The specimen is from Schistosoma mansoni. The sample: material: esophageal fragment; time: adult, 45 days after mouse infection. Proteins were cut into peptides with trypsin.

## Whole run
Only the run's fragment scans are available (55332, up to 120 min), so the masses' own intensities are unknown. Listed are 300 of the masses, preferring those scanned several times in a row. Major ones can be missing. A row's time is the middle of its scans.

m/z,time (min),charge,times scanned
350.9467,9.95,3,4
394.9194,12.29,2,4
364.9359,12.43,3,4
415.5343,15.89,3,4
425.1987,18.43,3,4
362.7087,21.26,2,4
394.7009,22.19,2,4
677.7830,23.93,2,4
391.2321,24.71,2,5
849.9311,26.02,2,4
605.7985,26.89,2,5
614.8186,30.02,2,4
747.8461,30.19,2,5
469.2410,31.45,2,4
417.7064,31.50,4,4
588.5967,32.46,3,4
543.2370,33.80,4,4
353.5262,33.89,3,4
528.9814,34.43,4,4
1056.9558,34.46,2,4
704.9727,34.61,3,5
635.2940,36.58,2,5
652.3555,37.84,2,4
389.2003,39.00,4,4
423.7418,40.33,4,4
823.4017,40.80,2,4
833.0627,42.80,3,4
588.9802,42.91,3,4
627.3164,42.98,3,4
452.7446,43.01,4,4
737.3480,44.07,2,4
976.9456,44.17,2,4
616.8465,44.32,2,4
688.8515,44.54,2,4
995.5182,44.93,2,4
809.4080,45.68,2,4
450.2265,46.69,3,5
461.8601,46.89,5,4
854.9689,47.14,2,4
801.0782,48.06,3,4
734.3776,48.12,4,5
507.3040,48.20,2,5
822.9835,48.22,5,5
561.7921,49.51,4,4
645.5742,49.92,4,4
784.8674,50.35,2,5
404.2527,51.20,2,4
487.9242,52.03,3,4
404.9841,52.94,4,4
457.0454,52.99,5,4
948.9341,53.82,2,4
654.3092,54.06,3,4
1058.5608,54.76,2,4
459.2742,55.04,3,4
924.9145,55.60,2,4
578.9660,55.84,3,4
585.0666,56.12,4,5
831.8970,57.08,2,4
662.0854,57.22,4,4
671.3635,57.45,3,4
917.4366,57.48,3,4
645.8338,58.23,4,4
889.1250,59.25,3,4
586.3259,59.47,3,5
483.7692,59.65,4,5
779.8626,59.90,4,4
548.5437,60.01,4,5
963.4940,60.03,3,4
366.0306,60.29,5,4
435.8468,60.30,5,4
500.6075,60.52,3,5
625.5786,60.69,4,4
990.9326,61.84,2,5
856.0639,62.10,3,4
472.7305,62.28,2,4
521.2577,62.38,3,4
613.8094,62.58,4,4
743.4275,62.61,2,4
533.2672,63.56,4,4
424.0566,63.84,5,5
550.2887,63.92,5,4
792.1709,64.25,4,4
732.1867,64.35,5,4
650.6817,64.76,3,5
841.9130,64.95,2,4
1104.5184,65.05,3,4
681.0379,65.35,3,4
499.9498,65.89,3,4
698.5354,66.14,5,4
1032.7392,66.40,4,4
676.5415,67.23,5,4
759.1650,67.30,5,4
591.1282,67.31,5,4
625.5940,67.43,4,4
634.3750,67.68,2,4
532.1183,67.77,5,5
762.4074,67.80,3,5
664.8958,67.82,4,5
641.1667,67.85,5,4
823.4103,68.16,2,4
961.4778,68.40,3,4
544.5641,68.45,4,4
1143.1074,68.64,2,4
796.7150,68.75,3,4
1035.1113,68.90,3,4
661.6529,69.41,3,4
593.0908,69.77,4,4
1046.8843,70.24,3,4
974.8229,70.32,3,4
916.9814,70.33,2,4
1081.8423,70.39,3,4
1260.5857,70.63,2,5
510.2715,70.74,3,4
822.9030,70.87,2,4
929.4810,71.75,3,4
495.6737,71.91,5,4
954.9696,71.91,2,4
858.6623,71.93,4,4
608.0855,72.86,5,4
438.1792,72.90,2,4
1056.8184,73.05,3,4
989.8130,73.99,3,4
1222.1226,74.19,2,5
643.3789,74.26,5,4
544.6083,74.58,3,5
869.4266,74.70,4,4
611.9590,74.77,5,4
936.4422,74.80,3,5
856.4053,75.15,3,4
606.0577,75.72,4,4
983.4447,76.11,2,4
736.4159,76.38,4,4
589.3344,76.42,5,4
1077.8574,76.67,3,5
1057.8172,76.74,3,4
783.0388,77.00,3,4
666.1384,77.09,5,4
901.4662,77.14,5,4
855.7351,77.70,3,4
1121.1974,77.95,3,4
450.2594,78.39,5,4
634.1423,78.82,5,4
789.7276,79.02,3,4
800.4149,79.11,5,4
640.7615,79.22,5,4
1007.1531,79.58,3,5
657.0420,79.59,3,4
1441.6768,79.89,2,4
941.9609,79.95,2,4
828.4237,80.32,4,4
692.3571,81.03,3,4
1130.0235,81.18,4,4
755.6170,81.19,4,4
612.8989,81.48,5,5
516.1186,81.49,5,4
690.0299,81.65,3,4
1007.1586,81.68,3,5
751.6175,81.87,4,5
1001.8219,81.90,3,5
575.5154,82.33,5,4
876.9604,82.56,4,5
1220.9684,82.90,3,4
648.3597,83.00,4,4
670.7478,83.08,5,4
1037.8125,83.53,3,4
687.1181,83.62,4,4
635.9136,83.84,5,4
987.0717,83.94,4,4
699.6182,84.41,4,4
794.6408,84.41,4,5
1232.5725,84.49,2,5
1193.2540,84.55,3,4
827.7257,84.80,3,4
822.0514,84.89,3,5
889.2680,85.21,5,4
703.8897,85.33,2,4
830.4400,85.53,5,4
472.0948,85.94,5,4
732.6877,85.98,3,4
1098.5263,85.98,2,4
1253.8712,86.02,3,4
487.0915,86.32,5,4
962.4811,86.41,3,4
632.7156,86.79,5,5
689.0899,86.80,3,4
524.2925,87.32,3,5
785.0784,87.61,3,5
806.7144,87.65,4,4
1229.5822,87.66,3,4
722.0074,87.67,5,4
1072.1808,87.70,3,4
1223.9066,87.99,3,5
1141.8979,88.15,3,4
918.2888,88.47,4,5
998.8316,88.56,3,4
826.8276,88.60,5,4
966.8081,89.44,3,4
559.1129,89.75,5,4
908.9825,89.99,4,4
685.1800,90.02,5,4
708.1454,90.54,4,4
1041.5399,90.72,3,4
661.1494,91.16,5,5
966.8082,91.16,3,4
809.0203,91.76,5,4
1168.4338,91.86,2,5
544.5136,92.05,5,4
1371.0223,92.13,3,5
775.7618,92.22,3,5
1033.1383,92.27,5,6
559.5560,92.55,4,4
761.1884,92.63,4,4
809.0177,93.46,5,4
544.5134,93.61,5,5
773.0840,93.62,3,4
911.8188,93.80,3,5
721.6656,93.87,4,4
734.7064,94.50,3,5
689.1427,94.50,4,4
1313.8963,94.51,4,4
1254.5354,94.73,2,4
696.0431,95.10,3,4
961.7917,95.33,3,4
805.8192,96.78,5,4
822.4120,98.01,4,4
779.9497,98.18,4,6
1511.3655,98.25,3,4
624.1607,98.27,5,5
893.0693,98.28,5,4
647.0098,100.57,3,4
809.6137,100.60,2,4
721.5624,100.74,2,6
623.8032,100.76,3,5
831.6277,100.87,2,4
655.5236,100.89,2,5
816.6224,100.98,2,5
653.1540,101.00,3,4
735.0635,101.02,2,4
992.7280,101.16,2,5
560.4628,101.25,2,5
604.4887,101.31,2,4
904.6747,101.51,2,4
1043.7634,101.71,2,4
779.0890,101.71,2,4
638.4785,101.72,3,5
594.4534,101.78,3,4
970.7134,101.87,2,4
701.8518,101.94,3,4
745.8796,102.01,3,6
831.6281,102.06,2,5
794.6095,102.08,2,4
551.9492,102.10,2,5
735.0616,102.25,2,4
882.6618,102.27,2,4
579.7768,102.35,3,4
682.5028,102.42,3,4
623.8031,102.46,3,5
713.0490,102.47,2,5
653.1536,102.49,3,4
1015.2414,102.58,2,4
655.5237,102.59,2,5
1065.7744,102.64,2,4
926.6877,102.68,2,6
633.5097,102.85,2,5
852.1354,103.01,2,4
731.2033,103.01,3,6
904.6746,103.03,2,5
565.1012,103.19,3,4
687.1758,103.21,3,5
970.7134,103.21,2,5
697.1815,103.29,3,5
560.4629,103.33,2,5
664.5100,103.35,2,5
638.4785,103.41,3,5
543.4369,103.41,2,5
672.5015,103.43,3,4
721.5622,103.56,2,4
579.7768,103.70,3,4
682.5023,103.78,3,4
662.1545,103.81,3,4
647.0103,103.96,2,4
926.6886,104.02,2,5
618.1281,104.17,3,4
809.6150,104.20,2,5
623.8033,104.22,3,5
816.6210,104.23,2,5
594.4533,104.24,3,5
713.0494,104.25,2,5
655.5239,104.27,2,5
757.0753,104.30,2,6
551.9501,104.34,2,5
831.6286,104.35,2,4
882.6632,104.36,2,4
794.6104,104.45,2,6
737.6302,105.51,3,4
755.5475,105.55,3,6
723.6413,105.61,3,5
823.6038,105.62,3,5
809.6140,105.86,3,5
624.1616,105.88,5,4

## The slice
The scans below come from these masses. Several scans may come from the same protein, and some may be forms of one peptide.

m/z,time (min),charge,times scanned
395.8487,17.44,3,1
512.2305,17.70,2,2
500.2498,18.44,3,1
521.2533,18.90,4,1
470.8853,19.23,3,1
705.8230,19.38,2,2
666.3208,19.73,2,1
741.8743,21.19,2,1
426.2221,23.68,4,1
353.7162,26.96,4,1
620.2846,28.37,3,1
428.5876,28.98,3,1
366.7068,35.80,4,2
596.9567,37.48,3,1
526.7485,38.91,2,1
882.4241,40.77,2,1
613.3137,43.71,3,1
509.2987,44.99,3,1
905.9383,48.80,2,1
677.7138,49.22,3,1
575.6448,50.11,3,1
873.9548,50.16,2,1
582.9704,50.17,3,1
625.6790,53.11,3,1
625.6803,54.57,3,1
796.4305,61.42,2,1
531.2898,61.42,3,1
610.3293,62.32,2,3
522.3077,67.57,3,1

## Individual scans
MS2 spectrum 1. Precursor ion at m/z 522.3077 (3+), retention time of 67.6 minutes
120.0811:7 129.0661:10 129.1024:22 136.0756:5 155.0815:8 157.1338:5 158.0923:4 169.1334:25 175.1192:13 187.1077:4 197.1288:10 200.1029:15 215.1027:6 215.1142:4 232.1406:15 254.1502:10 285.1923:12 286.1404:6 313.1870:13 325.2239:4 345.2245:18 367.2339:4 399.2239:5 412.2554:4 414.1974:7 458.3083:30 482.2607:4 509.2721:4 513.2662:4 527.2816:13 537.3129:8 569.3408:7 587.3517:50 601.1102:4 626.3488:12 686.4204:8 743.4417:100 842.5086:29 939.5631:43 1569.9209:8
Top hit: AGAIVDVPVGVELLGR
Est. probability: 0.99
What each peak is: 129.0661 b2, 158.0923 y1-NH3, 169.1334 VP-CO internal, 175.1192 y1, 187.1077 VD-CO internal, 197.1288 VP internal, 200.1029 b3, 215.1027 VD internal, 215.1142 y2-NH3, 232.1406 y2, 254.1502 PVG internal, 285.1923 a4, 286.1404 GVE internal, 313.1870 b4, 345.2245 y3, 399.2239 AIVD internal, 412.2554 b5, 458.3083 y4, 482.2607 PVGVE internal, 509.2721 b6-H2O, 527.2816 b6, 569.3408 y5-H2O, 587.3517 y5, 626.3488 b7, 686.4204 y6, 743.4417 y7, 842.5086 y8, 939.5631 y9

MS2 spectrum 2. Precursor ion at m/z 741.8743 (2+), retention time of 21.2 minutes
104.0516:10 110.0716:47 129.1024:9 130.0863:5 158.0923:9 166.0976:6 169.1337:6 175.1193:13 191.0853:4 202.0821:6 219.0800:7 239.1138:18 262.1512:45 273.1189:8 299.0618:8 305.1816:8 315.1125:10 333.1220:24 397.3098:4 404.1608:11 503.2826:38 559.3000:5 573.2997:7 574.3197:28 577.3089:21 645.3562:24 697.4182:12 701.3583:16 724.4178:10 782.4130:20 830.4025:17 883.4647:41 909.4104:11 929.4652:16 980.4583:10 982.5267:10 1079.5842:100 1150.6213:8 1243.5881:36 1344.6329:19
Top hit: MSNAPVTHAAPTGTK
Est. probability: 0.99
What each peak is: 104.0516 Imm-M, 110.0716 Imm-H, 129.1024 y1-H2O, 130.0863 y1-NH3, 191.0853 a2, 202.0821 SN internal, 219.0800 b2, 239.1138 TH internal, 273.1189 SNA internal, 305.1816 y3, 315.1125 b3-H2O, 333.1220 b3, 404.1608 b4, 503.2826 y5, 574.3197 y6, 577.3089 PVTHAA internal, 645.3562 y7, 782.4130 y8, 883.4647 y9, 980.4583 b10, 982.5267 y10, 1079.5842 y11, 1150.6213 y12

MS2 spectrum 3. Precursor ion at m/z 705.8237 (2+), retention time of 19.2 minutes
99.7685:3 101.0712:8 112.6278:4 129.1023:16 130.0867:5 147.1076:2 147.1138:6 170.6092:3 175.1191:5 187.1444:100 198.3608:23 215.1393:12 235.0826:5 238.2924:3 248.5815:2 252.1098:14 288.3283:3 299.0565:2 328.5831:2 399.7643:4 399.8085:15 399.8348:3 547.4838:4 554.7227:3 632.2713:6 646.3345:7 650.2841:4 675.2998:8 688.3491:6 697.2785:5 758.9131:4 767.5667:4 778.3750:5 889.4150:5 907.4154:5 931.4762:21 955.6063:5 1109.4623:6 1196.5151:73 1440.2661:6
Top hit: TISSDEKQDMEK
Est. probability: 0.99
What each peak is: 101.0712 Imm-Q, 129.1023 y1-H2O, 130.0867 y1-NH3, 147.1138 y1, 187.1444 a2, 215.1393 b2, 632.2713 y5-H2O, 650.2841 y5, 778.3750 y6, 889.4150 b8, 907.4154 y7, 1109.4623 y9, 1196.5151 y10

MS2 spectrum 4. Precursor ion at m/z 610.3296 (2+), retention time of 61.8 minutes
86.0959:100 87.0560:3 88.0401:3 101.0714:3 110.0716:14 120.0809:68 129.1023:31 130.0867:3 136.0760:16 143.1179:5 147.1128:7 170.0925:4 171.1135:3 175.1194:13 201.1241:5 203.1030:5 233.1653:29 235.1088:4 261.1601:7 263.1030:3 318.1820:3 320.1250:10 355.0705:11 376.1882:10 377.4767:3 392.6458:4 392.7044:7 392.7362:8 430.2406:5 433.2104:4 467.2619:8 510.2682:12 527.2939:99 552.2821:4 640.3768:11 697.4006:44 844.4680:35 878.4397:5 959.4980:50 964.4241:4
Top hit: LFDFGLPPSAR
Est. probability: 0.99
What each peak is: 86.0959 Imm-L/I, 88.0401 Imm-D, 120.0809 Imm-F, 143.1179 GL-CO internal, 171.1135 GL internal, 175.1194 y1, 233.1653 a2, 235.1088 FD-CO internal, 261.1601 b2, 263.1030 FD internal, 318.1820 FGL internal, 320.1250 DFG internal, 376.1882 b3, 430.2406 y4, 433.2104 DFGL internal, 510.2682 y5-NH3, 527.2939 y5, 640.3768 y6, 697.4006 y7, 844.4680 y8, 959.4980 y9

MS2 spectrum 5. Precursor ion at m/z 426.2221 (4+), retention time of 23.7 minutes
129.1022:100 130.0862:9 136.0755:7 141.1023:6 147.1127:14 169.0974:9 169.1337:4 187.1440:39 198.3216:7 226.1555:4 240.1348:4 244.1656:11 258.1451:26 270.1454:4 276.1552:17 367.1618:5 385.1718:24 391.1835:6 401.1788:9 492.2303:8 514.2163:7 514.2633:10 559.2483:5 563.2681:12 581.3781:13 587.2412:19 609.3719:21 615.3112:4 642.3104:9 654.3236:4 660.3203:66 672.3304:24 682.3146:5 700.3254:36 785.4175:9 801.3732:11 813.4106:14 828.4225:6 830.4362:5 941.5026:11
Top hit: TIREDGELKPATDEK
Est. probability: 0.99
What each peak is: 129.1022 y1-H2O, 130.0862 y1-NH3, 141.1023 PA-CO internal, 147.1127 y1, 169.0974 PA internal, 187.1440 a2, 226.1555 KP internal, 258.1451 y2-H2O, 270.1454 PAT internal, 276.1552 y2, 385.1718 PATD internal, 391.1835 y3, 401.1788 RED internal, 492.2303 y4, 514.2163 PATDE internal, 514.2633 IRED internal, 563.2681 y5, 615.3112 b5, 642.3104 y6-H2O, 654.3236 b6-H2O, 660.3203 y6, 672.3304 b6, 801.3732 b7

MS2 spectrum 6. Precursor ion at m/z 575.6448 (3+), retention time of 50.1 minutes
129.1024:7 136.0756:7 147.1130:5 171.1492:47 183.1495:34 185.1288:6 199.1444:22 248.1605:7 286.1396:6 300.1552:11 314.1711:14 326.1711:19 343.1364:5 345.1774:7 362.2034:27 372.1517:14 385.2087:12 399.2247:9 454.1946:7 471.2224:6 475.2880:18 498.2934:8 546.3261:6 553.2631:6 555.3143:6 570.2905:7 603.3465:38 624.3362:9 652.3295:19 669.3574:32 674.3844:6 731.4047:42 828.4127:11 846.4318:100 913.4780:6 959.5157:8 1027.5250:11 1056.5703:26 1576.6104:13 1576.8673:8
Top hit: VVDALGNPIDGAGAINTK
Est. probability: 0.99
What each peak is: 129.1024 y1-H2O, 147.1130 y1, 171.1492 a2, 185.1288 AL internal, 199.1444 b2, 248.1605 y2, 286.1396 VDA internal, 300.1552 DAL internal, 314.1711 b3, 326.1711 PID internal, 345.1774 y3-NH3, 362.2034 y3, 385.2087 b4, 399.2247 VDAL internal, 475.2880 y4, 498.2934 b5, 546.3261 y5, 555.3143 b6, 603.3465 y6, 652.3295 b7-NH3, 669.3574 b7, 674.3844 y7, 731.4047 y8, 846.4318 y9, 959.5157 y10, 1056.5703 y11

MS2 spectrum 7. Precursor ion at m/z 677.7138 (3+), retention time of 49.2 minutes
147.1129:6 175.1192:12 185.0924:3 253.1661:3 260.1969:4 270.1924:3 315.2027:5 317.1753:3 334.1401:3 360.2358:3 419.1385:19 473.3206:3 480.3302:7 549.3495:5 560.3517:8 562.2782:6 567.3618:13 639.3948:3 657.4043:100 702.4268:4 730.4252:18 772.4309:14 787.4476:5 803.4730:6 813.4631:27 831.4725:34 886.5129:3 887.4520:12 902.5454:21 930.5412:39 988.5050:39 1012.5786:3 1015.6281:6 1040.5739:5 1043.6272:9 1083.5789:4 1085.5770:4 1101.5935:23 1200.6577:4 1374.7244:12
Top hit: RIPISYTVLTDDPSLGKR
Est. probability: 0.99
What each peak is: 175.1192 y1, 185.0924 PS internal, 253.1661 b2-NH3, 270.1924 b2, 360.2358 y3, 473.3206 y4, 480.3302 b4, 549.3495 b5-H2O, 560.3517 y5, 567.3618 b5, 639.3948 y6-H2O, 657.4043 y6, 702.4268 a6, 730.4252 b6, 772.4309 y7, 803.4730 a7, 813.4631 b7-H2O, 831.4725 b7, 887.4520 y8, 902.5454 a8, 930.5412 b8, 988.5050 y9, 1015.6281 a9, 1043.6272 b9, 1083.5789 y10-H2O, 1101.5935 y10, 1200.6577 y11, 1374.7244 b12

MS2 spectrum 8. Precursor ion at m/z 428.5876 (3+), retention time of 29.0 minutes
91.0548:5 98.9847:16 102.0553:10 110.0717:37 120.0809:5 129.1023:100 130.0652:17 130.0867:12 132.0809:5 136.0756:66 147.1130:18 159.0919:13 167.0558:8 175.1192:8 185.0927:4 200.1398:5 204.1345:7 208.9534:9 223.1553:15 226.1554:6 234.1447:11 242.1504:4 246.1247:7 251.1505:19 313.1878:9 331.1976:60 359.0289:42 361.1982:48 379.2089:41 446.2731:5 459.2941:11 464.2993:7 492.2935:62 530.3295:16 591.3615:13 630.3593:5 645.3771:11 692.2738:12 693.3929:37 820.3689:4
Top hit: HIQLVYAKPSK
Est. probability: 0.99
What each peak is: 110.0717 Imm-H, 129.1023 y1-H2O, 130.0867 y1-NH3, 136.0756 Imm-Y, 147.1130 y1, 185.0927 PS internal, 200.1398 AK internal, 223.1553 a2, 226.1554 KP internal, 234.1447 y2, 242.1504 IQ internal, 251.1505 b2, 313.1878 y3-H2O, 331.1976 y3, 361.1982 b3-H2O, 379.2089 b3, 459.2941 y4, 464.2993 a4, 492.2935 b4, 530.3295 y5, 591.3615 b5, 693.3929 y6

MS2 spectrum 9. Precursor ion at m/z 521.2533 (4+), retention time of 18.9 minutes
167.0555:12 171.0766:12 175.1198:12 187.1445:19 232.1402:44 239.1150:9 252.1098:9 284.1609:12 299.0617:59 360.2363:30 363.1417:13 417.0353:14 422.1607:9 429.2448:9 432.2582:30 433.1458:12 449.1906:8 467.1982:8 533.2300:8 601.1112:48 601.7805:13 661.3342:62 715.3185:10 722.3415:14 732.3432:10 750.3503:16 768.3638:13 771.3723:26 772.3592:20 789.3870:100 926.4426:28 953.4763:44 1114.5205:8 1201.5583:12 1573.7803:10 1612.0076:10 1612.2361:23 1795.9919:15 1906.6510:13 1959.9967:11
Top hit: NTNHLSTISSTHQNDREK
Est. probability: 0.90
What each peak is: 432.2582 y3, 449.1906 b4-H2O, 467.1982 b4, 661.3342 y5, 750.3503 b7-H2O, 768.3638 b7, 771.3723 y6-H2O, 772.3592 y6-NH3, 789.3870 y6, 926.4426 y7, 1114.5205 y9, 1201.5583 y10

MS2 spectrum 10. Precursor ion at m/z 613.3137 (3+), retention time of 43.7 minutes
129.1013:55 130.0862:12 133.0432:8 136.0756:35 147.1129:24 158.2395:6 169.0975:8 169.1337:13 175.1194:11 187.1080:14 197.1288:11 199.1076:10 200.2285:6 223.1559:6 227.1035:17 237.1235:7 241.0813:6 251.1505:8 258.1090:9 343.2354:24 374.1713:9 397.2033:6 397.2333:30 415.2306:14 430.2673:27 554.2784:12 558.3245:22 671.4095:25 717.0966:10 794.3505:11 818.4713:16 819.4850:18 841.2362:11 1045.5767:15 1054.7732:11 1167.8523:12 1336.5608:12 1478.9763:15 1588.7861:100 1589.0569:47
Top hit: KFTC[Carbamidomethyl]QEPEFIQSPVK
Est. probability: 0.99
What each peak is: 129.1013 y1-H2O, 130.0862 y1-NH3, 133.0432 Imm-C(cam), 147.1129 y1, 343.2354 y3, 374.1713 PEF internal, 430.2673 y4, 558.3245 y5, 671.4095 y6, 794.3505 b6, 818.4713 y7

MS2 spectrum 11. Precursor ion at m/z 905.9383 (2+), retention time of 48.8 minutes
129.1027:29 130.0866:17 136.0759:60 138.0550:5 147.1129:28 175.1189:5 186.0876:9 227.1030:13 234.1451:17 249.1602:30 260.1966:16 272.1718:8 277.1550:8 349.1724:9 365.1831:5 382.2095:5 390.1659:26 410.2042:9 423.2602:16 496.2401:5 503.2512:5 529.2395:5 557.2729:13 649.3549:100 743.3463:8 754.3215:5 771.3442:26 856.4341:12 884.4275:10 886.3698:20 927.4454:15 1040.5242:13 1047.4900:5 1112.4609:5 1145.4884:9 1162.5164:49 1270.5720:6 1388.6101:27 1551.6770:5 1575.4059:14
Top hit: YLGEGNHIYDPEYLK
Est. probability: 0.99
What each peak is: 129.1027 y1-H2O, 130.0866 y1-NH3, 136.0759 Imm-Y, 147.1129 y1, 227.1030 PE internal, 249.1602 a2, 260.1966 y2, 277.1550 b2, 390.1659 PEY internal, 423.2602 y3, 503.2512 PEYL internal, 529.2395 HIYD internal, 649.3549 y5, 743.3463 a7, 754.3215 b7-NH3, 771.3442 b7, 856.4341 a8, 884.4275 b8, 927.4454 y7, 1040.5242 y8, 1047.4900 b9, 1145.4884 b10-NH3, 1162.5164 b10, 1388.6101 b12, 1551.6770 b13

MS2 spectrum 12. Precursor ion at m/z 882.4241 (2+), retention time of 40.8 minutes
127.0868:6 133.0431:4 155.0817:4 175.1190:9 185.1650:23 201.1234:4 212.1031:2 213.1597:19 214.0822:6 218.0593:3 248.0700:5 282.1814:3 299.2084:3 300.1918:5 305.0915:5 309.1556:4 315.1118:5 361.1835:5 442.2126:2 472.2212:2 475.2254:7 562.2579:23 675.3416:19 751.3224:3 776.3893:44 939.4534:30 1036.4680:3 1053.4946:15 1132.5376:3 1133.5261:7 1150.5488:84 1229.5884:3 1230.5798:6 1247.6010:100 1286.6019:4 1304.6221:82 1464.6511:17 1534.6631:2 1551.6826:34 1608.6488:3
Top hit: VLSC[Carbamidomethyl]GPPNYTLSNGER
Est. probability: 0.99
What each peak is: 127.0868 GP-CO internal, 133.0431 Imm-C(cam), 155.0817 GP internal, 175.1190 y1, 185.1650 a2, 201.1234 LS internal, 212.1031 PN internal, 213.1597 b2, 218.0593 C[Carbamidomethyl]G internal, 248.0700 SC[Carbamidomethyl] internal, 282.1814 b3-H2O, 300.1918 b3, 305.0915 SC[Carbamidomethyl]G internal, 309.1556 PPN internal, 315.1118 C[Carbamidomethyl]GP internal, 361.1835 y3, 442.2126 b4-H2O, 472.2212 PPNY internal, 475.2254 y4, 562.2579 y5, 675.3416 y6, 776.3893 y7, 939.4534 y8, 1036.4680 y9-NH3, 1053.4946 y9, 1132.5376 y10-H2O, 1133.5261 y10-NH3, 1150.5488 y10, 1229.5884 y11-H2O, 1230.5798 y11-NH3, 1247.6010 y11, 1286.6019 y12-H2O, 1304.6221 y12, 1464.6511 y13, 1534.6631 y14-NH3, 1551.6826 y14

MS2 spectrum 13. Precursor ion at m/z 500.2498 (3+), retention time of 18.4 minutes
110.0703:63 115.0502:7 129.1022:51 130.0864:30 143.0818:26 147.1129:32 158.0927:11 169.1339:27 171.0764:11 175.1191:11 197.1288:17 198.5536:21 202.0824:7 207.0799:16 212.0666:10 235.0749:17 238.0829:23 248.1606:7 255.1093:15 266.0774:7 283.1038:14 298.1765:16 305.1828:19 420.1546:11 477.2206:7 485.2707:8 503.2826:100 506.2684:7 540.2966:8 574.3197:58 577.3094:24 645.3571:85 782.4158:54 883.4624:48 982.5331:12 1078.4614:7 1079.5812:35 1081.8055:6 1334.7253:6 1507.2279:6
Relative to scan 2, this peptide measures about 15.99 Da heavier. Shared peaks include scan 2's y3, y5, y6, y7, y8, y9, y10 and y11. Moved by the same mass: that scan's b2 to 235.0749, b4 to 420.1546.
Top hit: M[Oxidation]SNAPVTHAAPTGTK
Est. probability: 0.99
What each peak is: 110.0703 Imm-H, 129.1022 y1-H2O, 130.0864 y1-NH3, 143.0818 AA internal, 147.1129 y1, 169.1339 PV-CO internal, 171.0764 b2-CH4SO, 197.1288 PV internal, 202.0824 SN internal, 207.0799 a2, 235.0749 b2, 248.1606 y2, 298.1765 PVT internal, 305.1828 y3, 420.1546 b4, 485.2707 y5-H2O, 503.2826 y5, 506.2684 PVTHA internal, 540.2966 y11++, 574.3197 y6, 577.3094 PVTHAA internal, 645.3571 y7, 782.4158 y8, 883.4624 y9, 982.5331 y10, 1079.5812 y11

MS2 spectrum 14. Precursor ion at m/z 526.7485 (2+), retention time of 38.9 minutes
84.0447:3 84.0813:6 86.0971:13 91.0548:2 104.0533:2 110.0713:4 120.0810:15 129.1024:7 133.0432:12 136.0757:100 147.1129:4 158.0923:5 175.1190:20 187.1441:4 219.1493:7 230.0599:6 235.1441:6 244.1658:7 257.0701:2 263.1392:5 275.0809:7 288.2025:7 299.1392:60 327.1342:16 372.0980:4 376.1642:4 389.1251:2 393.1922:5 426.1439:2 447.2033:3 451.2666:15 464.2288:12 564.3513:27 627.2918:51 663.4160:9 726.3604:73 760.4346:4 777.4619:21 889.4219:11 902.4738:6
Top hit: YYVYASMR
Est. probability: 0.99
What each peak is: 104.0533 Imm-M, 136.0757 Imm-Y, 158.0923 y1-NH3, 175.1190 y1, 235.1441 YV-CO internal, 263.1392 YV internal, 299.1392 a2, 327.1342 b2, 376.1642 y3-NH3, 393.1922 y3, 447.2033 y4-NH3, 464.2288 y4, 627.2918 y5, 726.3604 y6, 889.4219 y7
Further peaks fit a co-eluting peptide: C[Carbamidomethyl]NNVLYIR, 2+, precursor 526.27. Ions: 275.0809 b2, 288.2025 y2, 389.1251 b3, 451.2666 y3, 564.3513 y4, 663.4160 y5, 777.4619 y6

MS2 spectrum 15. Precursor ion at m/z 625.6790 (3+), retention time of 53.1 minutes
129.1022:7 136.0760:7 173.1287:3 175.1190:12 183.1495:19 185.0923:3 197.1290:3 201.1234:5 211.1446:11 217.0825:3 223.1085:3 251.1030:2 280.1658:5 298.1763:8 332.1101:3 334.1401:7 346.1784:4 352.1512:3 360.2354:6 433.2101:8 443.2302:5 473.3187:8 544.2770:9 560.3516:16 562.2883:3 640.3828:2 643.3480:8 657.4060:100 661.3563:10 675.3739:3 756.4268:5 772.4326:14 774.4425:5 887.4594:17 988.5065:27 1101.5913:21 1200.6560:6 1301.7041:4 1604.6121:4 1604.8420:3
Against scan 7, this peptide measures about 156.10 Da lighter. The peaks in common include that scan's y4, y5, y6, y7, y8, y9, y10 and y11. Shifted by that mass: that scan's b7 to 675.3739 (b6 here), b8 to 774.4425 (b7 here).
Top hit: IPISYTVLTDDPSLGKR
Est. probability: 0.95
What each peak is: 136.0760 Imm-Y, 173.1287 IS-CO internal, 175.1190 y1, 183.1495 a2, 185.0923 PS internal, 201.1234 IS internal, 211.1446 b2, 217.0825 TD internal, 223.1085 SY-CO internal, 251.1030 SY internal, 280.1658 PIS-H2O internal, 298.1763 PIS internal, 332.1101 TDD internal, 334.1401 SYT-H2O internal, 352.1512 SYT internal, 360.2354 y3, 473.3187 y4, 560.3516 y5, 562.2883 PISYT internal, 640.3828 y6-NH3, 657.4060 y6, 661.3563 PISYTV internal, 675.3739 b6, 756.4268 b7-H2O, 772.4326 y7, 774.4425 b7, 887.4594 y8, 988.5065 y9, 1101.5913 y10, 1200.6560 y11, 1301.7041 y12

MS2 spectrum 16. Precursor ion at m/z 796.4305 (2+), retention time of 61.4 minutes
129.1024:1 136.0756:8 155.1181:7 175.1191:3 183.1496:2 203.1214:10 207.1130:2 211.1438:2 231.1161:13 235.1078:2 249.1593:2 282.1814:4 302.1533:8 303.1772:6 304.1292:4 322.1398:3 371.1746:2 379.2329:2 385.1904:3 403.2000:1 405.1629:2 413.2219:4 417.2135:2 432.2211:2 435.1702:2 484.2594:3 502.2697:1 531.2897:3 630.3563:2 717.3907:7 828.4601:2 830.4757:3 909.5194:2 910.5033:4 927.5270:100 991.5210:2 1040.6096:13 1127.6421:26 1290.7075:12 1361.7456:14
Top hit: VMAYSLPISVVEQR
Est. probability: 0.99
What each peak is: 136.0756 Imm-Y, 175.1191 y1, 183.1496 LP-CO internal, 203.1214 a2, 207.1130 AY-CO internal, 211.1438 LP internal, 231.1161 b2, 235.1078 AY internal, 302.1533 b3, 303.1772 y2, 304.1292 AYS-H2O internal, 322.1398 AYS internal, 432.2211 y3, 531.2897 y4, 630.3563 y5, 717.3907 y6, 830.4757 y7, 909.5194 y8-H2O, 910.5033 y8-NH3, 927.5270 y8, 1040.6096 y9, 1127.6421 y10, 1290.7075 y11, 1361.7456 y12

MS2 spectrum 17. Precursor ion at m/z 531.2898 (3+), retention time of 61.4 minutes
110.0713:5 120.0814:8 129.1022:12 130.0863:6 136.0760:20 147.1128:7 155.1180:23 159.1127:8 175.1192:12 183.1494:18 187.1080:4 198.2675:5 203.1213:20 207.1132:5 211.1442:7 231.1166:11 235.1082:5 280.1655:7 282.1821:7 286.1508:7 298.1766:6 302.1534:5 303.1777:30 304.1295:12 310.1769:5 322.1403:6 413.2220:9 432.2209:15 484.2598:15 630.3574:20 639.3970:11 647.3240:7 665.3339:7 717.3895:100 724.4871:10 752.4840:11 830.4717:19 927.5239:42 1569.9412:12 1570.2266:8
Same neutral mass as scan 16, in a different charge state and at about the same time. Shared peaks include scan 16's b3, y1, y2, y3, y5, y6, y7 and y8.
Top hit: VMAYSLPISVVEQR
Est. probability: 0.99
What each peak is: 136.0760 Imm-Y, 159.1127 SV-CO internal, 175.1192 y1, 183.1494 LP-CO internal, 187.1080 SV internal, 203.1213 a2, 207.1132 AY-CO internal, 211.1442 LP internal, 231.1166 b2, 235.1082 AY internal, 280.1655 SLP-H2O internal, 286.1508 y2-NH3, 298.1766 SLP internal, 302.1534 b3, 303.1777 y2, 304.1295 AYS-H2O internal, 322.1403 AYS internal, 432.2209 y3, 630.3574 y5, 647.3240 b6-H2O, 665.3339 b6, 717.3895 y6, 830.4717 y7, 927.5239 y8

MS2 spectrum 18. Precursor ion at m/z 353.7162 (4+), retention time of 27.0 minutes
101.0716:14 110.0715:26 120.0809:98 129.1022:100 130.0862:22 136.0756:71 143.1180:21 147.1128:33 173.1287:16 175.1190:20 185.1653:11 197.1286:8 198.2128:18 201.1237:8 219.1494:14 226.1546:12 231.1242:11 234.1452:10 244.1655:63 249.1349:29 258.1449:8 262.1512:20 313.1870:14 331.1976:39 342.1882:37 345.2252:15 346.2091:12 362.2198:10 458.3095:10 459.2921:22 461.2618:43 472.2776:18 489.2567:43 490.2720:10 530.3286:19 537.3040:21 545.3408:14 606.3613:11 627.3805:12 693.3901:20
Relative to scan 8, the neutral mass is about 128.09 Da heavier. Shared peaks include that scan's y1, y2, y3, y4, y5 and y6.
Top hit: KHIQLVYAKPSK
Est. probability: 0.99
What each peak is: 101.0716 Imm-Q, 110.0715 Imm-H, 129.1022 y1-H2O, 130.0862 y1-NH3, 136.0756 Imm-Y, 147.1128 y1, 234.1452 y2, 249.1349 b2-NH3, 313.1870 y3-H2O, 331.1976 y3, 362.2198 b3-NH3, 459.2921 y4, 490.2720 b4-NH3, 530.3286 y5, 693.3901 y6

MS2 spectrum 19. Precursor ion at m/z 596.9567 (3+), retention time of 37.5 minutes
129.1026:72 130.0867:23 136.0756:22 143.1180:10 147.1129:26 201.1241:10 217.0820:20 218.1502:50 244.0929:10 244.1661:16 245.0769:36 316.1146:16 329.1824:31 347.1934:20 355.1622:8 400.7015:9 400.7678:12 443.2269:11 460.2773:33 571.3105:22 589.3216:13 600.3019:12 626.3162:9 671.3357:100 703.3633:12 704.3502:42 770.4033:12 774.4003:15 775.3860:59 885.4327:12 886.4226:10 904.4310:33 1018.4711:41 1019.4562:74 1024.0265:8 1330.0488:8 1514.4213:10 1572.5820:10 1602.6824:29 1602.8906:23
Top hit: no confident match
A peptide near this m/z would explain some peaks: LDKENAVDEADQLEAK, 3+, precursor 596.63. Ions: 147.1129 y1, 218.1502 y2, 347.1934 y3, 460.2773 y4, 600.3019 b5, 671.3357 b6, 703.3633 y6, 770.4033 b7, 774.4003 y7, 885.4327 b8, 1018.4711 y9

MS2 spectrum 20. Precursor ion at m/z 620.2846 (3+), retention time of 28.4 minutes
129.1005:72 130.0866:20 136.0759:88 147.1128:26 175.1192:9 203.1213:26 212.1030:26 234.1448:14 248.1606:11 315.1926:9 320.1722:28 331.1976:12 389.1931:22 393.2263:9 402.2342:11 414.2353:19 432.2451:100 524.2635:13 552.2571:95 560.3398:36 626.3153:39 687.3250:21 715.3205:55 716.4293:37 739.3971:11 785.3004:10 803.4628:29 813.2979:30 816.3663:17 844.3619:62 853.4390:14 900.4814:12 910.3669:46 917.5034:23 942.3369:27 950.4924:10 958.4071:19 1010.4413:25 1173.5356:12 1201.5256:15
Top hit: RYS[Phospho]YYENSGVKPSTK
Est. probability: 0.99
What each peak is: 129.1005 y1-H2O, 130.0866 y1-NH3, 136.0759 Imm-Y, 147.1128 y1, 248.1606 y2, 320.1722 b2, 389.1931 b3-H3PO4, 393.2263 y8-H2O++, 402.2342 y8++, 414.2353 y4-H2O, 432.2451 y4, 552.2571 b4-H3PO4, 560.3398 y5, 715.3205 b5-H3PO4, 716.4293 y7, 785.3004 a5, 803.4628 y8, 813.2979 b5, 844.3619 b6-H3PO4, 900.4814 y9-NH3, 917.5034 y9, 942.3369 b6, 958.4071 b7-H3PO4, 1201.5256 b10-H3PO4

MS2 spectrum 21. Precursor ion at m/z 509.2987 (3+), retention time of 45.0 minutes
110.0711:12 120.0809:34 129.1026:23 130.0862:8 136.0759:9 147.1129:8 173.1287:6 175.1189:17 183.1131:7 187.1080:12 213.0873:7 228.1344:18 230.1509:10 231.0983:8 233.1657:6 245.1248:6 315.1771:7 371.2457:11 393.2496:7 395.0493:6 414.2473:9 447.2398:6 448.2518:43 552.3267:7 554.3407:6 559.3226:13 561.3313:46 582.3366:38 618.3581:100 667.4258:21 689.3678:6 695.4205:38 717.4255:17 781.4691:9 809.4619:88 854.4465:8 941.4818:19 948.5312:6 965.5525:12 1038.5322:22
Top hit: [Carbamidomethyl]-SIRPAINVGLSVSR
Est. probability: 0.65
What each peak is: 175.1189 y1, 187.1080 SV internal, 228.1344 IN internal, 230.1509 a2, 245.1248 y2-NH3, 414.2473 b3, 448.2518 y4, 554.3407 a5, 561.3313 y5, 582.3366 b5, 618.3581 y6, 667.4258 a6, 695.4205 b6, 717.4255 y7, 781.4691 a7, 809.4619 b7, 948.5312 b9-NH3, 965.5525 b9

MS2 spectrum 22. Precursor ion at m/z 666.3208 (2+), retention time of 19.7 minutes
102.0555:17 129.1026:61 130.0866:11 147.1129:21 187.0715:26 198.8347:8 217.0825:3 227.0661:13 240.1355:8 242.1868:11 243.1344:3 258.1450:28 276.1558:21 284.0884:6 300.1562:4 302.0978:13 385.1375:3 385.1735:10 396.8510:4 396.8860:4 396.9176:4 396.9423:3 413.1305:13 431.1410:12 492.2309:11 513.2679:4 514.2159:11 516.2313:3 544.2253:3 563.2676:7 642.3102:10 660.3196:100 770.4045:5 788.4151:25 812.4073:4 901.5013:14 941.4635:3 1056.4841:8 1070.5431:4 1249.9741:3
Relative to scan 5, the neutral mass is about 370.23 Da lighter. Recurring here: scan 5's y1, y2, y4, y5 and y6. Shifted by that mass: scan 5's b6 to 302.0978 (b3 here), b7 to 431.1410 (b4 here).
Top hit: EDGELKPATDEK
Est. probability: 0.99
What each peak is: 102.0555 a1, 129.1026 y1-H2O, 130.0866 y1-NH3, 147.1129 y1, 187.0715 GE internal, 217.0825 a2, 227.0661 b2-H2O, 242.1868 LK internal, 243.1344 EL internal, 258.1450 y2-H2O, 276.1558 y2, 284.0884 b3-H2O, 300.1562 GEL internal, 302.0978 b3, 385.1735 PATD internal, 413.1305 b4-H2O, 431.1410 b4, 492.2309 y4, 514.2159 PATDE internal, 516.2313 a5, 544.2253 b5, 563.2676 y5, 642.3102 y6-H2O, 660.3196 y6, 770.4045 y7-H2O, 788.4151 y7, 901.5013 y8, 941.4635 b9, 1056.4841 b10, 1070.5431 y10-NH3

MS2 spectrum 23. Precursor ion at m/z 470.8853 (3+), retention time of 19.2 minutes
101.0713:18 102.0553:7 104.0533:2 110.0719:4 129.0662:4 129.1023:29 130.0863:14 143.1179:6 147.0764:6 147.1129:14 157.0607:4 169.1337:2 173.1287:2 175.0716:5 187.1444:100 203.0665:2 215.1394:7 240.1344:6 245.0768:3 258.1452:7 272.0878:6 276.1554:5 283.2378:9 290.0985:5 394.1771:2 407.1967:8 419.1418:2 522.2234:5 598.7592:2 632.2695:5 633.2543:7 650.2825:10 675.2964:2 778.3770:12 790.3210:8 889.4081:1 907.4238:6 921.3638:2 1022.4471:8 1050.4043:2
The same neutral mass as scan 3, in a different charge state and at about the same time. The peaks in common include scan 3's b2, y1, y5, y6 and y7.
Top hit: TISSDEKQDMEK
Est. probability: 0.99
What each peak is: 101.0713 Imm-Q, 102.0553 Imm-E, 104.0533 Imm-M, 129.1023 y1-H2O, 130.0863 y1-NH3, 147.0764 SS-CO internal, 147.1129 y1, 157.0607 SS-H2O internal, 175.0716 SS internal, 187.1444 a2, 203.0665 SD internal, 215.1394 b2, 245.0768 DE internal, 258.1452 y2-H2O, 272.0878 SSD-H2O internal, 276.1554 y2, 290.0985 SSD internal, 407.1967 y3, 419.1418 SSDE internal, 522.2234 y4, 598.7592 y10++, 632.2695 y5-H2O, 633.2543 y5-NH3, 650.2825 y5, 778.3770 y6, 889.4081 y7-H2O, 907.4238 y7, 1022.4471 y8

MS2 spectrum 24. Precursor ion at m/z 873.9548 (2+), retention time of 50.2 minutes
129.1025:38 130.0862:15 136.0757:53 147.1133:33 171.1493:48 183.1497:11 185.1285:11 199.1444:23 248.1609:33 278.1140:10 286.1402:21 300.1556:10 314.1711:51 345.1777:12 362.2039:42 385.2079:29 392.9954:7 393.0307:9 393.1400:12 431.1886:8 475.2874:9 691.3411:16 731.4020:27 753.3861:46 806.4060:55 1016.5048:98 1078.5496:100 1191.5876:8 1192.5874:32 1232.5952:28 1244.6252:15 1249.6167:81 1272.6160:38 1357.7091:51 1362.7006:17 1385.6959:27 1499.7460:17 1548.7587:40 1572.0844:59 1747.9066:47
Compared with scan 6, this peptide measures about 21.98 Da heavier. Recurring here: that scan's b2, b3, b4, y1, y2, y3, y4 and y8. Shifted by that mass: scan 6's y11 to 1078.5496.
Top hit: VVDALGNPIDGAGAINTK + a sodium ion in place of a proton (+21.982 Da) (site open)
Est. probability: 0.90
What each peak is: 129.1025 y1-H2O, 130.0862 y1-NH3, 147.1133 y1, 171.1493 a2, 185.1285 AL internal, 199.1444 b2, 248.1609 y2, 286.1402 VDA internal, 300.1556 DAL internal, 314.1711 b3, 345.1777 y3-NH3, 362.2039 y3, 385.2079 b4, 475.2874 y4, 731.4020 y8, 1016.5048 b10, 1078.5496 y11, 1192.5874 y12, 1232.5952 y13-NH3, 1244.6252 a14, 1249.6167 y13, 1272.6160 b14, 1357.7091 a15, 1362.7006 y14, 1385.6959 b15, 1499.7460 b16, 1548.7587 y16

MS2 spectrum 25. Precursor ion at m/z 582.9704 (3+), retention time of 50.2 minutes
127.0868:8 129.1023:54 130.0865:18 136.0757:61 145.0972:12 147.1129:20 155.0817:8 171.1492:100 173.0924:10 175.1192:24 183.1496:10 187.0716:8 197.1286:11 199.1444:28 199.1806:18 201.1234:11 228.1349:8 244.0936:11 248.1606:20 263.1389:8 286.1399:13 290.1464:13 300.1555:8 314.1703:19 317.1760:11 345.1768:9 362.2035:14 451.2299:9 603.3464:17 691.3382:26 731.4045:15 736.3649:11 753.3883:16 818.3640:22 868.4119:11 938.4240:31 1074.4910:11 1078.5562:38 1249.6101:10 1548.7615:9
The same neutral mass as scan 24, at another charge and at about the same time. The peaks in common include that scan's b3, y1, y2, y3, y8, y11, y13 and y16.
Top hit: VVDALGNPIDGAGAINTK and a sodium ion in place of a proton (+21.982 Da), position not fixed by the fragments
Est. probability: 0.90
What each peak is: 129.1023 y1-H2O, 130.0865 y1-NH3, 147.1129 y1, 171.1492 a2, 173.0924 y3-NH3++, 187.0716 DA internal, 199.1444 b2, 228.1349 IN internal, 248.1606 y2, 286.1399 VDA internal, 300.1555 DAL internal, 314.1703 b3, 345.1768 y3-NH3, 362.2035 y3, 603.3464 y6, 731.4045 y8, 868.4119 y9, 1078.5562 y11, 1249.6101 y13, 1548.7615 y16

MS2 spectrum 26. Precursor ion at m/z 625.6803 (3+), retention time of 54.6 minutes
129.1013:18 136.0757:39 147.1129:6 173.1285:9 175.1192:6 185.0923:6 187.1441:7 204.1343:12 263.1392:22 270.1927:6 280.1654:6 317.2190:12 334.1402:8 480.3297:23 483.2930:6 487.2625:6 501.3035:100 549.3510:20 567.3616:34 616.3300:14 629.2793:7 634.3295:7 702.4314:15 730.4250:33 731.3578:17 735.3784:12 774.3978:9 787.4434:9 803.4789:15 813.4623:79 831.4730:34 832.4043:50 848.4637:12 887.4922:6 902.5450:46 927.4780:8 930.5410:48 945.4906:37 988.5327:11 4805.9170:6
Compared with scan 7, the neutral mass is about 156.10 Da lighter. Recurring here: that scan's b2, b4, b5, b6, b7 and b8. Moved by the same mass: scan 7's y3 to 204.1343 (y2 here), y4 to 317.2190 (y3 here), y6 to 501.3035 (y5 here), y7 to 616.3300 (y6 here), y8 to 731.3578 (y7 here).
Top hit: RIPISYTVLTDDPSLGK
Est. probability: 0.99
What each peak is: 129.1013 y1-H2O, 136.0757 Imm-Y, 147.1129 y1, 175.1192 b3-H2O++, 185.0923 PS internal, 204.1343 y2, 270.1927 b2, 317.2190 y3, 480.3297 b4, 483.2930 y5-H2O, 501.3035 y5, 549.3510 b5-H2O, 567.3616 b5, 616.3300 y6, 702.4314 a6, 730.4250 b6, 731.3578 y7, 803.4789 a7, 813.4623 b7-H2O, 831.4730 b7, 832.4043 y8, 902.5450 a8, 927.4780 y9-H2O, 930.5410 b8, 945.4906 y9

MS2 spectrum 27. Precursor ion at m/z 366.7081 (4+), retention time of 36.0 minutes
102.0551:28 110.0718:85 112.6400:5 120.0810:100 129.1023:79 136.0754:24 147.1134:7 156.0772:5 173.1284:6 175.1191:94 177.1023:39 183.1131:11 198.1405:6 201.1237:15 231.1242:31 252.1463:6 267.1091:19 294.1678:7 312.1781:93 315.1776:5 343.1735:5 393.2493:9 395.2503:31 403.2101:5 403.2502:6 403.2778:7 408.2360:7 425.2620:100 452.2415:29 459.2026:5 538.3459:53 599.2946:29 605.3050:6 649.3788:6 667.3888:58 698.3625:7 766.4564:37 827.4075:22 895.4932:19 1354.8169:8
Top hit: VGFKHEVEIIHR
Est. probability: 0.99
What each peak is: 102.0551 Imm-E, 110.0718 Imm-H, 120.0810 Imm-F, 129.1023 a2, 175.1191 y1, 267.1091 HE internal, 294.1678 y2-H2O, 312.1781 y2, 408.2360 y3-NH3, 425.2620 y3, 538.3459 y4, 649.3788 y5-H2O, 667.3888 y5, 698.3625 b6, 766.4564 y6, 895.4932 y7

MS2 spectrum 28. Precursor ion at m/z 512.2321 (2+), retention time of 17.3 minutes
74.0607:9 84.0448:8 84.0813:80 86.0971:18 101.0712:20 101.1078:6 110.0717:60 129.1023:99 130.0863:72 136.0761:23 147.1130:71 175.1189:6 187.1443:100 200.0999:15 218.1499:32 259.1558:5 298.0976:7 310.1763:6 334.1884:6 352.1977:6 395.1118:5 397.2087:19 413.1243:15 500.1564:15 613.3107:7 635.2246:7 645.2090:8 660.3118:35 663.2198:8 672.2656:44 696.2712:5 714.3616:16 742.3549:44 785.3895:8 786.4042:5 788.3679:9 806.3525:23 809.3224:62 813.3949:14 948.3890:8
Top hit: TLHC[Carbamidomethyl]DSYK
Est. probability: 0.99
What each peak is: 74.0607 a1, 84.0813 Imm-K-NH3, 86.0971 Imm-L/I, 101.1078 Imm-K, 110.0717 Imm-H, 129.1023 y1-H2O, 130.0863 y1-NH3, 136.0761 Imm-Y, 147.1130 y1, 187.1443 a2, 298.0976 HC[Carbamidomethyl] internal, 310.1763 y2, 334.1884 b3-H2O, 352.1977 b3, 397.2087 y3, 413.1243 HC[Carbamidomethyl]D internal, 500.1564 HC[Carbamidomethyl]DS internal, 672.2656 y5, 696.2712 b6-H2O, 809.3224 y6

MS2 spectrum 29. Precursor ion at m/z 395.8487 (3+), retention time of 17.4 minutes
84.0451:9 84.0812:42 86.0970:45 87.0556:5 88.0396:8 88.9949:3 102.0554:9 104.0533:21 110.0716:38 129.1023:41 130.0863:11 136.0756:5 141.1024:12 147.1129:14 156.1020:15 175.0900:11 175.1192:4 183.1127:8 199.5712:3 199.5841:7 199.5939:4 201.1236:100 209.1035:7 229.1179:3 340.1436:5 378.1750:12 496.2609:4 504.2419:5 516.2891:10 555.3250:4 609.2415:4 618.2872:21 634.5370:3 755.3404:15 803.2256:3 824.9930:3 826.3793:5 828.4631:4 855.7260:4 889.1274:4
Top hit: DIMAHNNNEK
Est. probability: 0.99
What each peak is: 84.0451 Imm-E-H2O, 84.0812 Imm-K-NH3, 86.0970 Imm-L/I, 87.0556 Imm-N, 88.0396 a1, 102.0554 Imm-E, 104.0533 Imm-M, 110.0716 Imm-H, 129.1023 y1-H2O, 130.0863 y1-NH3, 147.1129 y1, 201.1236 a2, 209.1035 AH internal, 229.1179 b2, 340.1436 MAH internal, 378.1750 y6++, 504.2419 y4, 618.2872 y5, 755.3404 y6, 826.3793 y7

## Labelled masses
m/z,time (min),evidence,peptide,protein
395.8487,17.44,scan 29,DIMAHNNNEK,Arrestin_C domain-containing protein (A0A3Q0KKE8)
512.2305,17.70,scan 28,TLHC[Carbamidomethyl]DSYK,Arrestin_C domain-containing protein (A0A3Q0KKE8)
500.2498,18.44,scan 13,M[Oxidation]SNAPVTHAAPTGTK,Arrestin_C domain-containing protein (A0A3Q0KKE8)
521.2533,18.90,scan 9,NTNHLSTISSTHQNDREK,Arrestin_C domain-containing protein (A0A3Q0KKE8)
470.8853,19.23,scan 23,TISSDEKQDMEK,Arrestin_C domain-containing protein (A0A3Q0KKE8)
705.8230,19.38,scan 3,TISSDEKQDMEK,Arrestin_C domain-containing protein (A0A3Q0KKE8)
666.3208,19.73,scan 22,EDGELKPATDEK,ATP synthase subunit alpha (G4VLJ0)
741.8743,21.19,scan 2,MSNAPVTHAAPTGTK,Arrestin_C domain-containing protein (A0A3Q0KKE8)
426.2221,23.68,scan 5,TIREDGELKPATDEK,ATP synthase subunit alpha (G4VLJ0)
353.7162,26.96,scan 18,KHIQLVYAKPSK,Arrestin_C domain-containing protein (A0A3Q0KKE8)
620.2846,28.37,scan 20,RYS[Phospho]YYENSGVKPSTK,Arrestin_C domain-containing protein (A0A3Q0KKE8)
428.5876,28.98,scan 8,HIQLVYAKPSK,Arrestin_C domain-containing protein (A0A3Q0KKE8)
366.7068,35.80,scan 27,VGFKHEVEIIHR,Arrestin_C domain-containing protein (A0A3Q0KKE8)
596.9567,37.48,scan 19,unknown,-
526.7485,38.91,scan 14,YYVYASMR,Arrestin_C domain-containing protein (A0A3Q0KKE8)
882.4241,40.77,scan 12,VLSC[Carbamidomethyl]GPPNYTLSNGER,Arrestin_C domain-containing protein (A0A3Q0KKE8)
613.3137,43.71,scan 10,KFTC[Carbamidomethyl]QEPEFIQSPVK,Arrestin_C domain-containing protein (A0A3Q0KKE8)
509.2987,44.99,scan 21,[Carbamidomethyl]-SIRPAINVGLSVSR (uncertain),"ATP synthase subunit alpha (G4VLJ0), if the peptide is right"
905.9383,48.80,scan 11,YLGEGNHIYDPEYLK,Arrestin_C domain-containing protein (A0A3Q0KKE8)
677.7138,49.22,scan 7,RIPISYTVLTDDPSLGKR,Arrestin_C domain-containing protein (A0A3Q0KKE8)
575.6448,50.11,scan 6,VVDALGNPIDGAGAINTK,ATP synthase subunit alpha (G4VLJ0)
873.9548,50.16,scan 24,"VVDALGNPIDGAGAINTK, carrying a sodium ion in place of a proton (+21.982 Da) at an undetermined site",ATP synthase subunit alpha (G4VLJ0)
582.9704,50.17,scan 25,VVDALGNPIDGAGAINTK with a sodium ion in place of a proton (+21.982 Da) (unlocalised),ATP synthase subunit alpha (G4VLJ0)
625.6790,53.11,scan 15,IPISYTVLTDDPSLGKR,Arrestin_C domain-containing protein (A0A3Q0KKE8)
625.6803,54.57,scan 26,RIPISYTVLTDDPSLGK,Arrestin_C domain-containing protein (A0A3Q0KKE8)
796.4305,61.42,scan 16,VMAYSLPISVVEQR,Arrestin_C domain-containing protein (A0A3Q0KKE8)
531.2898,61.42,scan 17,VMAYSLPISVVEQR,Arrestin_C domain-containing protein (A0A3Q0KKE8)
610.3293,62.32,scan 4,LFDFGLPPSAR,Arrestin_C domain-containing protein (A0A3Q0KKE8)
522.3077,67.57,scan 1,AGAIVDVPVGVELLGR,ATP synthase subunit alpha (G4VLJ0)

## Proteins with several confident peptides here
- Scans 1, 5, 6, 22, 24 and 25: 4 peptides of ATP synthase subunit alpha (G4VLJ0). These scans cover residues 126-159 and 517-531 of its 547 residues. Scan 21 may belong here too.
- Scans 2, 3, 4, 7, 8, 9, 10, 11, 12, 13, 14, 15, 16, 17, 18, 20, 23, 26, 27, 28 and 29: 18 peptides of Arrestin_C domain-containing protein (A0A3Q0KKE8). These scans cover residues 4-32, 69-83, 291-302, 306-315, 321-335, 418-447, 452-466, 511-530, 551-566, 702-709, 755-768 and 776-790 of its 800 residues.